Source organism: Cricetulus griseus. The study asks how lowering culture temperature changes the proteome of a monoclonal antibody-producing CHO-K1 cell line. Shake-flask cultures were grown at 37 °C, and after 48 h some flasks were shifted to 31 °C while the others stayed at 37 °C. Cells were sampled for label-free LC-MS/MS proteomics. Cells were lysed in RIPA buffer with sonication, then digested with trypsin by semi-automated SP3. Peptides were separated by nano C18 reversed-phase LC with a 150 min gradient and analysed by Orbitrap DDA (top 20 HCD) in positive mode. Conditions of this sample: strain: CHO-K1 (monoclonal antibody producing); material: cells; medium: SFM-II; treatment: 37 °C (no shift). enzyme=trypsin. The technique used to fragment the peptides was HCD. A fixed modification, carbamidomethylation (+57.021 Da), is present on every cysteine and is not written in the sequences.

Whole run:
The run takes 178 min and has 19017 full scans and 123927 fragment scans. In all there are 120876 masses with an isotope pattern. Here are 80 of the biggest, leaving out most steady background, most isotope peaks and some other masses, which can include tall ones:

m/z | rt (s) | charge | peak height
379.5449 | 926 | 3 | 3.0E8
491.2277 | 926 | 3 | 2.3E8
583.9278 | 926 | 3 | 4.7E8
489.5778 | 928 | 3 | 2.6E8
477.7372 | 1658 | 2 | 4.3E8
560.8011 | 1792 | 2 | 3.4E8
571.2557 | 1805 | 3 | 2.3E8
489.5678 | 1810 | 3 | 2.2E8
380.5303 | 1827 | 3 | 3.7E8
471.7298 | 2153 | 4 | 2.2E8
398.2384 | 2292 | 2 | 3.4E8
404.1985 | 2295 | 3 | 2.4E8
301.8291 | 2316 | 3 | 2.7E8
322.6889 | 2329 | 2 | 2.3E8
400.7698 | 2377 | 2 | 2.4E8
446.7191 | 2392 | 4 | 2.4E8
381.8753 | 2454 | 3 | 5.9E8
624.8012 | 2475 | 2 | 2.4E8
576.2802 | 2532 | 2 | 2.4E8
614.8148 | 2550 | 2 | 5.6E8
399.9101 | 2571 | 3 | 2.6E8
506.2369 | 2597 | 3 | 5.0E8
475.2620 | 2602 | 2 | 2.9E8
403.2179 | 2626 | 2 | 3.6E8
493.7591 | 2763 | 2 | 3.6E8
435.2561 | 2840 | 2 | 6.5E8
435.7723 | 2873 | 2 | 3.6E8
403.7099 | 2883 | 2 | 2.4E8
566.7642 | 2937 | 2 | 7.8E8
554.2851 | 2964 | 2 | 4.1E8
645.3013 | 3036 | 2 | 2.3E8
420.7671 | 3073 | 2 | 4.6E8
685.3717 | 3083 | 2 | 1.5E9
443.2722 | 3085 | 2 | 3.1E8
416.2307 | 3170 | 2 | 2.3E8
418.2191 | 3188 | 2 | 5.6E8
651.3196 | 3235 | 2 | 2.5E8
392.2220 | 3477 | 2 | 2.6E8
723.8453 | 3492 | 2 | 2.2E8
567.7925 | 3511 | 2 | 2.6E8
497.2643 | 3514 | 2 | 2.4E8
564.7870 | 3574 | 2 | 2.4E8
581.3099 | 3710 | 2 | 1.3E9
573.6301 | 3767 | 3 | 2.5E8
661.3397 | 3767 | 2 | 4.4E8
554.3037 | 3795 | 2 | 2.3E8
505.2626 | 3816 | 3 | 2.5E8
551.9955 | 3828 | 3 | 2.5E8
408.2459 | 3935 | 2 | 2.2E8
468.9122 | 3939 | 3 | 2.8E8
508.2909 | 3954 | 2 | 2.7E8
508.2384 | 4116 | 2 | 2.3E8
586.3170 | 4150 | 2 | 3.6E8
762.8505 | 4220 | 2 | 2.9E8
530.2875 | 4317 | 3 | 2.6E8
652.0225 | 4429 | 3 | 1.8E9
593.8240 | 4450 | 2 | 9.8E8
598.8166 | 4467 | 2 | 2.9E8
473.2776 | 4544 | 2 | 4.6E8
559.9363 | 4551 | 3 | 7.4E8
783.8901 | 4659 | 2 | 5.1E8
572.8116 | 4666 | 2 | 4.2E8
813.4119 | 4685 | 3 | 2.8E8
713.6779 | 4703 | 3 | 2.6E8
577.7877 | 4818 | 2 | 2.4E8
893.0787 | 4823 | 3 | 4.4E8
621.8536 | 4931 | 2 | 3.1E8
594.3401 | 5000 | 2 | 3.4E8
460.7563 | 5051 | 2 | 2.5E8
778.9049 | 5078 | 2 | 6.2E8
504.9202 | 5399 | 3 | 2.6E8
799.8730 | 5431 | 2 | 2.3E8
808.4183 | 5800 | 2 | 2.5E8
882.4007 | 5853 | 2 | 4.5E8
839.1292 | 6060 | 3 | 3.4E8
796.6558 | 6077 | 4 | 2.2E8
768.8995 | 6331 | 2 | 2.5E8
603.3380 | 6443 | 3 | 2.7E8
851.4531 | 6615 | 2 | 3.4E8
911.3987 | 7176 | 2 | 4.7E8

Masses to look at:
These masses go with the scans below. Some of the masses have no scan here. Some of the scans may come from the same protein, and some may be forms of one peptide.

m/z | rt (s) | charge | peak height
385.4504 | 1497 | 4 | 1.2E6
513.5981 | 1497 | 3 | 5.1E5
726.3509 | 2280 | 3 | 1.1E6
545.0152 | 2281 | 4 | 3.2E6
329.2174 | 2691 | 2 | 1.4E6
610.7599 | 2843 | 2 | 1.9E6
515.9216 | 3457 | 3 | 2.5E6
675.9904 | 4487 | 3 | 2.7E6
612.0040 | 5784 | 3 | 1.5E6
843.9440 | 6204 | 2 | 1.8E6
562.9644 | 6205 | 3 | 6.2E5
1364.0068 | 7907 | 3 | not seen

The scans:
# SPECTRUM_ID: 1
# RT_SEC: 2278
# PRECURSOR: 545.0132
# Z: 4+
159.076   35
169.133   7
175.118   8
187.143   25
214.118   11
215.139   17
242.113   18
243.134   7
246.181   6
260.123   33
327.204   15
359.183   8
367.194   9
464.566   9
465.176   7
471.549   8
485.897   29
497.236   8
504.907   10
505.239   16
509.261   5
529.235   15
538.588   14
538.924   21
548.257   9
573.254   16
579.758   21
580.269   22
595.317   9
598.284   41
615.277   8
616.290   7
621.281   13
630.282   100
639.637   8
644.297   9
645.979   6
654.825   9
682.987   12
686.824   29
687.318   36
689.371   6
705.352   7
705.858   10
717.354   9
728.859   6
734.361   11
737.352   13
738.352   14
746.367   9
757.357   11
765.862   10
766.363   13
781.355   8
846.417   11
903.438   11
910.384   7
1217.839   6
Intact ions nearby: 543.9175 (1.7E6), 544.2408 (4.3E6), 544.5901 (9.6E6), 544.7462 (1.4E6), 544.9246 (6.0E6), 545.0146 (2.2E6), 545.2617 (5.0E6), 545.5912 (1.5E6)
Annotation: 246.18 -> y2 +VK, 689.37 -> y6, 746.37 -> y13²⁺, 846.42 -> y15²⁺ +SL, 903.44 -> y16²⁺ +N, 243.13 -> b2 +IE, 573.25 -> b5 +ENS, 737.35 -> y13-H2O²⁺, 215.14 -> a2
Best match: IEENSLKEEESAEGEKEVK (0.90)

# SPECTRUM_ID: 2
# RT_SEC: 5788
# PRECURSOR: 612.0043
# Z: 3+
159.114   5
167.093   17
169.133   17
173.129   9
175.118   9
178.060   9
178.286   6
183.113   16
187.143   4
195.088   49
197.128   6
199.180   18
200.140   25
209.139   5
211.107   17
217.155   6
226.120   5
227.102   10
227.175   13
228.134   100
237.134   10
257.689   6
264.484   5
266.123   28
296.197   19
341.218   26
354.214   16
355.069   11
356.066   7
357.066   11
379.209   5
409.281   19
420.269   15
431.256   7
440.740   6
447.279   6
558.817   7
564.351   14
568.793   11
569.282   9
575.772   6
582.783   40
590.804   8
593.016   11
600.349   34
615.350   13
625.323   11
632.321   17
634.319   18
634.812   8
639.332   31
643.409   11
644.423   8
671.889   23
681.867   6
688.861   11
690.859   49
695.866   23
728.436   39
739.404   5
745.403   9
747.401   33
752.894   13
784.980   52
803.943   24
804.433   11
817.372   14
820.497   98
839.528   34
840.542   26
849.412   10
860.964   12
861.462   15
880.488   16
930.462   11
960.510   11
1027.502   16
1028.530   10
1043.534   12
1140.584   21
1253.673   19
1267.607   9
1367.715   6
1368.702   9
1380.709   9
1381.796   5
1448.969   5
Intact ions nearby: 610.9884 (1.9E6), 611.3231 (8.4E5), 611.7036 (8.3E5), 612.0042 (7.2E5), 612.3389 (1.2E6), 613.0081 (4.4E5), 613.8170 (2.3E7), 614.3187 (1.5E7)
Annotation: 217.16 -> y2 +VV, 354.21 -> y3 +H, 564.35 -> y5 +PL, 590.80 -> y10²⁺, 634.32 -> y11²⁺ +S, 1380.71 -> y12 +L, 690.86 -> y12²⁺, 747.40 -> y13²⁺ +I, 803.94 -> y14²⁺ +I, 860.96 -> y15²⁺ +N, 228.13 -> b2 +IN, 341.22 -> b3 +I, 1367.72 -> b12, 211.11 -> b2-NH3, 200.14 -> a2, 861.46 -> y15²⁺ iso1
Best match: INIILSETDRDPLHVV (0.99)

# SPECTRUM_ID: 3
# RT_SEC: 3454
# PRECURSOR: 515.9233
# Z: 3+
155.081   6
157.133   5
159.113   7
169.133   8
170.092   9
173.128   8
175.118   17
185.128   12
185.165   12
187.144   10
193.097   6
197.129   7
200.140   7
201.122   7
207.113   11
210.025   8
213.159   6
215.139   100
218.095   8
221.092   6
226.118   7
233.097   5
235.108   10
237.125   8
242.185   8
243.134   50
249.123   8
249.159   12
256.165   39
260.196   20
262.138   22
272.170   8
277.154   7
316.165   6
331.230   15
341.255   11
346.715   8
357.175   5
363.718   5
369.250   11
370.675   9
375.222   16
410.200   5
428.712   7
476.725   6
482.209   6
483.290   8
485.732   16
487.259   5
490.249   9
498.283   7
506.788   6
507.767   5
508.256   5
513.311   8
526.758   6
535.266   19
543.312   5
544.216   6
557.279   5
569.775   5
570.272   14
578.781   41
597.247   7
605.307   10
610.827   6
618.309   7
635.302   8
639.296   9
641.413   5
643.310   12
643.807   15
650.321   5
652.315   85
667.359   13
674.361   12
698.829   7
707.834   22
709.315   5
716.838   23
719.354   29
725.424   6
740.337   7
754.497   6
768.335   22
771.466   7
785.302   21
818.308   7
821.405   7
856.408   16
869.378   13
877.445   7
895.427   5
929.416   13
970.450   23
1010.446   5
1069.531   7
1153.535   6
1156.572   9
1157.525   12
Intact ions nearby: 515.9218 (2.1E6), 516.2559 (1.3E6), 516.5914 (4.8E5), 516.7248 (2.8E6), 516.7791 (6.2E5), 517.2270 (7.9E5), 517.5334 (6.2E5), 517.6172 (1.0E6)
Annotation: 262.14 -> y2 +DK, 375.22 -> y3 +L, 490.25 -> y4 +D, 618.31 -> y5 +Q, 719.35 -> y6 +T, 856.41 -> y7 +H, 428.71 -> y7²⁺, 970.45 -> y8 +N, 485.73 -> y8²⁺, 1069.53 -> y9 +V, 535.27 -> y9²⁺, 1156.57 -> y10 +S, 578.78 -> y10²⁺, 652.32 -> y11²⁺ +F, 716.84 -> y12²⁺ +E, 243.13 -> b2 +LE, 476.73 -> y8-H2O²⁺, 526.76 -> y9-NH3²⁺, 569.78 -> y10-H2O²⁺, 570.27 -> y10-NH3²⁺, 643.31 -> y11-H2O²⁺, 643.81 -> y11-NH3²⁺, 707.83 -> y12-H2O²⁺, 1153.54 -> b10-H2O, 215.14 -> a2, 207.11 -> internal FS-CO, 235.11 -> internal FS, 357.18 -> internal QDL
Best match: LEFSVNHTQDLDK (0.99)

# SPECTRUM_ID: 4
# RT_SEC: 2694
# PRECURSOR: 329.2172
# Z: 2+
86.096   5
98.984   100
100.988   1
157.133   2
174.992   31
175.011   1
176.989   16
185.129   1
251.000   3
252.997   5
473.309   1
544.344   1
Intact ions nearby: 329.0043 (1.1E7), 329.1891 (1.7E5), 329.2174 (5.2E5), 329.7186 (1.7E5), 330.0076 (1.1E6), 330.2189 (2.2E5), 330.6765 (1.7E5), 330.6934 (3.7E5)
Annotation: 473.31 -> y5, 544.34 -> y6 +A, 185.13 -> b2 +LA, 157.13 -> a2, 86.10 -> immonium L/I
Best match: LALGVGK (0.90)

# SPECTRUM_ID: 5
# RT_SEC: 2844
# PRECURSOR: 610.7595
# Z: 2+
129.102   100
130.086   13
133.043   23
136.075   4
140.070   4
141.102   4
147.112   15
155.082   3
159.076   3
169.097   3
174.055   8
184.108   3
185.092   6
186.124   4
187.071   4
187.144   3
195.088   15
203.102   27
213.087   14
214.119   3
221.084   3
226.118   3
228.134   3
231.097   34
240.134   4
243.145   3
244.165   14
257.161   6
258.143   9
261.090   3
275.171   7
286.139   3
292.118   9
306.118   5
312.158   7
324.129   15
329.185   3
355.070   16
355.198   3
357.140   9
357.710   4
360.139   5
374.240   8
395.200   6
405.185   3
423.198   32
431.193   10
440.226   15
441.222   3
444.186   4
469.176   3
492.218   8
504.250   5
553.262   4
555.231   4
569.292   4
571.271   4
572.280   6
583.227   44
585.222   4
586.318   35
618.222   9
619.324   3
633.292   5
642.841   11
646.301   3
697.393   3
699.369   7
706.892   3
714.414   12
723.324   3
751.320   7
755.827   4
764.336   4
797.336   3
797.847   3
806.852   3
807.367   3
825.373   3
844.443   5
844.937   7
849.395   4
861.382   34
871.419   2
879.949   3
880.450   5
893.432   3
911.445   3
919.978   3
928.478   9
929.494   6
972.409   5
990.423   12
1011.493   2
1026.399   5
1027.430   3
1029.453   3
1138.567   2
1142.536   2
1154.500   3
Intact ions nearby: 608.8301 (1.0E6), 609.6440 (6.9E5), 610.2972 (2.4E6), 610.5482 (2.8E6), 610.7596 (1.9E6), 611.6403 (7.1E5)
Annotation: 147.11 -> y1 +K, 244.17 -> y2 +P, 504.25 -> y4 +ME, 633.29 -> y5 +E, 764.34 -> y6 +M, 861.38 -> y7 +P, 431.19 -> y7²⁺, 990.42 -> y8 +E, 231.10 -> b2 +TE, 360.14 -> b3 +E, 129.10 -> y1-H2O, 130.09 -> y1-NH3, 355.20 -> y3-H2O, 972.41 -> y8-H2O, 213.09 -> b2-H2O, 203.10 -> a2, 618.22 -> internal PMEME
Best match: TEEPMEMEPK (0.99)

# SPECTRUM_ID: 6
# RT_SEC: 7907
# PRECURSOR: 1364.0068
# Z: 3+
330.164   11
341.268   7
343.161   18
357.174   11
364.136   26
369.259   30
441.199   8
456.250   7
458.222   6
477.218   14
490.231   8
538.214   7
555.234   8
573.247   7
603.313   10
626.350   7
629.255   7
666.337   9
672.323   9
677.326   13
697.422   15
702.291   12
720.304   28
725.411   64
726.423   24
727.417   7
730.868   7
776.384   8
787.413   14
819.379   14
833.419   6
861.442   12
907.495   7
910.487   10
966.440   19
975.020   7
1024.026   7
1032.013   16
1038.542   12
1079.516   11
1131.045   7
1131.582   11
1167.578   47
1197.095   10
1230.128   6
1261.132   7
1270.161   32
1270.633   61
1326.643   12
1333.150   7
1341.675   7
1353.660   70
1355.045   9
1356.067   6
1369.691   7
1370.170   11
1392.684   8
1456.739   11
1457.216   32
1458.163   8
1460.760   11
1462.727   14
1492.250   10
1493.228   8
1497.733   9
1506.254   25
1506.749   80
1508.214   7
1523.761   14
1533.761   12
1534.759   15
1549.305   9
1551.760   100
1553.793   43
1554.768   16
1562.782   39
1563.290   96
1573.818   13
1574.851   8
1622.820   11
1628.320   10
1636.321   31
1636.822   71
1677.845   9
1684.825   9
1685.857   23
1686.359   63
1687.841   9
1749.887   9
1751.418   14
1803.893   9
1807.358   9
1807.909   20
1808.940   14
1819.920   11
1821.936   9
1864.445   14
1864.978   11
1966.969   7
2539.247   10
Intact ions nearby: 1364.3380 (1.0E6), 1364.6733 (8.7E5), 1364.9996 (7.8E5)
Annotation: 364.14 -> y3 +TDE, 477.22 -> y4 +L, 720.30 -> y6 +QD, 819.38 -> y7 +V, 966.44 -> y8 +F, 1079.52 -> y9 +L, 2539.25 -> y23, 369.26 -> b3 +RVL, 626.35 -> b5 +PC, 725.41 -> b6 +V, 1038.54 -> b9 +PSE, 1167.58 -> b10 +E, 1353.66 -> b11 +W, 677.33 -> b11²⁺, 1551.76 -> b13 +PT, 776.38 -> b13²⁺, 1341.68 -> b24²⁺, 1506.25 -> b27²⁺ +TEV, 1562.78 -> b28²⁺ +L, 1636.32 -> b29²⁺ +F, 1685.86 -> b30²⁺ +V, 1749.89 -> b31²⁺ +Q, 702.29 -> y6-H2O, 1261.13 -> y23-H2O²⁺, 1533.76 -> b13-H2O, 1333.15 -> b24-NH3²⁺, 1497.73 -> b27-NH3²⁺, 1553.79 -> b28-H2O²⁺, 341.27 -> a3, 697.42 -> a6, 1523.76 -> a13, 330.16 -> internal TEV, 343.16 -> internal VQD, 357.17 -> internal QDL, 458.22 -> internal QDLT, 490.23 -> internal FVQD, 629.26 -> internal PSEEW, 1506.75 -> b27²⁺ iso1, 1534.76 -> b13-H2O iso1, 1563.29 -> b28²⁺ iso1, 1636.82 -> b29²⁺ iso1, 1686.36 -> b30²⁺ iso1
Best match: RVLPCVPSEEWPTPPTLQEAGLSHTEVLFVQDLTDE (0.90)

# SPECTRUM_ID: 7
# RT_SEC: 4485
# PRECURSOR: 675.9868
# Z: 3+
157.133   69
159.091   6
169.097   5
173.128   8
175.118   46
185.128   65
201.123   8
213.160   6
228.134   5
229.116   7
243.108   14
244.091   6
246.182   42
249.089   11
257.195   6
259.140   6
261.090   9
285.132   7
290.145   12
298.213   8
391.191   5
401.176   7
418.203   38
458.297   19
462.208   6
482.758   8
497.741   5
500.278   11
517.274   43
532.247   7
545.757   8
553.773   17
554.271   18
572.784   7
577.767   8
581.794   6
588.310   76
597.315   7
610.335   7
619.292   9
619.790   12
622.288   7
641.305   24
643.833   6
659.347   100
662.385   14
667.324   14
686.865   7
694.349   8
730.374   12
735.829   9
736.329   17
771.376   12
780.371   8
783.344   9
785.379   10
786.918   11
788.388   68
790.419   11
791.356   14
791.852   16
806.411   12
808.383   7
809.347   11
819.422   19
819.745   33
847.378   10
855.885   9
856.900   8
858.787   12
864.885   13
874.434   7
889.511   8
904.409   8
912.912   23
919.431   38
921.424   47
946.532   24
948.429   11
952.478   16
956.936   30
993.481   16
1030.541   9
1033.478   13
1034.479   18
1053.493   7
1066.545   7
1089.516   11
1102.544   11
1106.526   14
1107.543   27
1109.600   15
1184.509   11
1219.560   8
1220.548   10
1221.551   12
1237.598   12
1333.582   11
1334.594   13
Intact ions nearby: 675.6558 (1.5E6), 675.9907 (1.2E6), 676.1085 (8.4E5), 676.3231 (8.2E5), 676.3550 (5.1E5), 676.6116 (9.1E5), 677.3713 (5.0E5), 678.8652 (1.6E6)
Annotation: 175.12 -> y1 +R, 290.15 -> y2 +D, 418.20 -> y3 +Q, 517.27 -> y4 +V, 259.14 -> y4²⁺, 588.31 -> y5 +A, 659.35 -> y6 +A, 788.39 -> y7 +E, 919.43 -> y8 +M, 1033.48 -> y9 +N, 1219.56 -> y10 +W, 1334.59 -> y11 +N(deam), 736.33 -> y12²⁺ +H, 864.89 -> y14²⁺ +EQ, 921.42 -> y15²⁺ +L, 956.94 -> y16²⁺ +A, 185.13 -> b2 +LA, 298.21 -> b3 +L, 993.48 -> b8, 1107.54 -> b9 +N, 554.27 -> b9²⁺, 619.79 -> b10²⁺ +M, 401.18 -> y3-NH3, 771.38 -> y7-NH3, 791.36 -> y13-H2O²⁺, 791.85 -> y13-NH3²⁺, 855.89 -> y14-H2O²⁺, 912.91 -> y15-NH3²⁺, 948.43 -> y16-NH3²⁺, 1089.52 -> b9-H2O, 545.76 -> b9-NH3²⁺, 1220.55 -> b10-H2O, 1221.55 -> b10-NH3, 157.13 -> a2, 228.13 -> internal VQ, 244.09 -> internal QD, 261.09 -> internal ME, 159.09 -> immonium W
Best match: LALEQHN(deam)WNMEAAVQDR (0.75); else LALEQ(deam)HNWNMEAAVQDR (0.15)

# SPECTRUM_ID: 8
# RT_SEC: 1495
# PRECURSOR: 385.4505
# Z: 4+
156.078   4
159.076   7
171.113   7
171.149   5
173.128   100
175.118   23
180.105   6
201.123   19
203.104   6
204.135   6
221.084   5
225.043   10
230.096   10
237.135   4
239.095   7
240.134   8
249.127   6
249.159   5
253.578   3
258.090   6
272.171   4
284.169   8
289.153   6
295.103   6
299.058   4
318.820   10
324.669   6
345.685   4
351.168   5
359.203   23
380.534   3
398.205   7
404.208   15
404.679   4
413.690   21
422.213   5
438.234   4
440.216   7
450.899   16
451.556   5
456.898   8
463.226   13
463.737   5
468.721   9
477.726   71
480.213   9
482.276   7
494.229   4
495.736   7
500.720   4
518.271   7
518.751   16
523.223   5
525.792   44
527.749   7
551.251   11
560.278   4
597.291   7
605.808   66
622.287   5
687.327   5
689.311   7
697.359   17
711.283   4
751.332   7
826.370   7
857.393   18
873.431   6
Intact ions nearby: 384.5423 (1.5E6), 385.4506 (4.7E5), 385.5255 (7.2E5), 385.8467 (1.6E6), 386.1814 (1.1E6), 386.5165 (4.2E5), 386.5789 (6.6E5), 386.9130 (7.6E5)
Annotation: 175.12 -> y1 +R, 359.20 -> y3 +PS, 180.11 -> y3²⁺, 482.28 -> y8²⁺, 525.79 -> y9²⁺ +S, 605.81 -> y10²⁺ +C, 404.21 -> y10³⁺, 456.90 -> y12³⁺ +GT, 171.11 -> b2 +GL, 597.29 -> y10-NH3²⁺
Best match: GLGTCSTRPIHPSR (0.90)

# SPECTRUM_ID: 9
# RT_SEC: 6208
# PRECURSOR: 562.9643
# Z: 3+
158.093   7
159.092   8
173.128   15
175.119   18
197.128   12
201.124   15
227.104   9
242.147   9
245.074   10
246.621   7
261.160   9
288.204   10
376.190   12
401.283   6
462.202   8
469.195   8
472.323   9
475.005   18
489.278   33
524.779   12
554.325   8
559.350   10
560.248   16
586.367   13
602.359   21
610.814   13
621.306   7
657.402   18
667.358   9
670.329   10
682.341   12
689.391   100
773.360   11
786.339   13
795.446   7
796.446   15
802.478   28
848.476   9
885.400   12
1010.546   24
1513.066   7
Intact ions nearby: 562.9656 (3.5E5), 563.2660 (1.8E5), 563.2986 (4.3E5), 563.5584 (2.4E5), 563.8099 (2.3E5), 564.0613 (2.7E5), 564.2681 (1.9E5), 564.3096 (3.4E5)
Annotation: 175.12 -> y1 +R, 376.19 -> y3 +NS, 489.28 -> y4 +I, 602.36 -> y5 +L, 689.39 -> y6 +S, 802.48 -> y7 +I, 560.25 -> b5, 786.34 -> b7 +PE, 885.40 -> b8 +V, 158.09 -> y1-NH3, 173.13 -> internal IS-CO, 201.12 -> internal IS, 227.10 -> internal PE
Best match: NTLCAPEVISLINSR (0.99)

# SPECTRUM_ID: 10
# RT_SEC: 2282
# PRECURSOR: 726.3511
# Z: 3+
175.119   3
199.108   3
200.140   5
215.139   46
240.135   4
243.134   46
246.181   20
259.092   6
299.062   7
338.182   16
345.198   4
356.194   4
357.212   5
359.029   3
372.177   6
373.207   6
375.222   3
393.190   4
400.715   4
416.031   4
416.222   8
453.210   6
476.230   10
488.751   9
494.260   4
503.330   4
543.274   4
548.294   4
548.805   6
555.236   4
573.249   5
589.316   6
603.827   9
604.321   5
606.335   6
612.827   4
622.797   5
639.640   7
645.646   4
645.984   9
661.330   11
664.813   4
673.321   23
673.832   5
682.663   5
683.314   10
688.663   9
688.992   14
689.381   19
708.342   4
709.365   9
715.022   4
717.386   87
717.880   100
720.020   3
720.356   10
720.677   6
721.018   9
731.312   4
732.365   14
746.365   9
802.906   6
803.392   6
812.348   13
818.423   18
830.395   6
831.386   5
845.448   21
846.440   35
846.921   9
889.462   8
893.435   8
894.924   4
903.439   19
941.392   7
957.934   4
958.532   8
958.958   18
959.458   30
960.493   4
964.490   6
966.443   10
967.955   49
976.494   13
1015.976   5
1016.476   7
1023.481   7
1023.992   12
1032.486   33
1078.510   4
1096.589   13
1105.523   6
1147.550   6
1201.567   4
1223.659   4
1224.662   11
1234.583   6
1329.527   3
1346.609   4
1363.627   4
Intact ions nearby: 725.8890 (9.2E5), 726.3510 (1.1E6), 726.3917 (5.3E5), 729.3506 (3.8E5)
The same neutral mass as scan 1, at another charge and at about the same time. Recurring here: scan 1's b2, b5, y2, y6, y13²⁺ and y16²⁺.
Annotation: 246.18 -> y2 +VK, 375.22 -> y3 +E, 689.38 -> y6 +GEK, 345.20 -> y6²⁺, 818.42 -> y7 +E, 889.46 -> y8 +A, 976.49 -> y9 +S, 488.75 -> y9²⁺, 1105.52 -> y10 +E, 1234.58 -> y11 +E, 1363.63 -> y12 +E, 746.37 -> y13²⁺ +K, 802.91 -> y14²⁺ +L, 903.44 -> y16²⁺ +NS, 967.96 -> y17²⁺ +E, 645.65 -> y17³⁺, 1032.49 -> y18²⁺ +E, 688.66 -> y18³⁺, 243.13 -> b2 +IE, 372.18 -> b3 +E, 573.25 -> b5 +NS, 1201.57 -> b10, 966.44 -> b17²⁺, 1015.98 -> b18²⁺ +V, 357.21 -> y3-H2O, 400.72 -> y7-H2O²⁺, 959.46 -> y9-NH3, 1346.61 -> y12-NH3, 673.32 -> y12-H2O²⁺, 894.92 -> y16-NH3²⁺, 958.96 -> y17-H2O²⁺, 1023.48 -> y18-H2O²⁺, 555.24 -> b5-H2O, 957.93 -> b17-NH3²⁺, 215.14 -> a2, 720.36 -> precursor-H2O³⁺, 720.68 -> precursor-NH3³⁺, 259.09 -> internal EE, 645.98 -> y17³⁺ iso1, 688.99 -> y18³⁺ iso1, 721.02 -> precursor-NH3³⁺ iso1, 1016.48 -> b18²⁺ iso1
Best match: IEENSLKEEESAEGEKEVK (0.99)

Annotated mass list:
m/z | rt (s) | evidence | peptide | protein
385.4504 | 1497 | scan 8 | GLGTCSTRPIHPSR | Nif3l1
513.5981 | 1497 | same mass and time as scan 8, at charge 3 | GLGTCSTRPIHPSR | Nif3l1
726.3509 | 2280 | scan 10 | IEENSLKEEESAEGEKEVK | Chd4
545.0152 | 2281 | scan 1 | IEENSLKEEESAEGEKEVK | Chd4
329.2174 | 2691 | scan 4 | LALGVGK | Nif3l1
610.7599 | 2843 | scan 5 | TEEPMEMEPK | Chd4
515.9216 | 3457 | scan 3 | LEFSVNHTQDLDK | Nif3l1
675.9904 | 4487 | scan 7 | LALEQHN(deam)WNMEAAVQDR (site uncertain) | Faf2
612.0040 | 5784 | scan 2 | INIILSETDRDPLHVV | Nif3l1
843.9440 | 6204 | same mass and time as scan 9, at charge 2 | NTLCAPEVISLINSR | Faf2
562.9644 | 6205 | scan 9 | NTLCAPEVISLINSR | Faf2
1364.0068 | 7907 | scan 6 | RVLPCVPSEEWPTPPTLQEAGLSHTEVLFVQDLTDE | Faf2

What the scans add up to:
- Scans 1, 5 and 10: 2 peptides of Chromodomain-helicase-DNA-binding protein 4 (Chd4, A0A9J7GE95). These scans cover residues 1594-1612 and 1669-1678 of its 1954 residues.
- Scans 2, 3, 4 and 8: 4 peptides of NIF3-like protein 1 (Nif3l1, G3HUK8). These scans cover residues 173-186, 198-210, 309-315 and 391-406 of its 406 residues.
- Scans 6, 7 and 9: 3 peptides of FAS-associated factor 2 (Faf2, A0A8C2MED2). These scans cover residues 34-50, 191-205 and 410-445 of its 445 residues.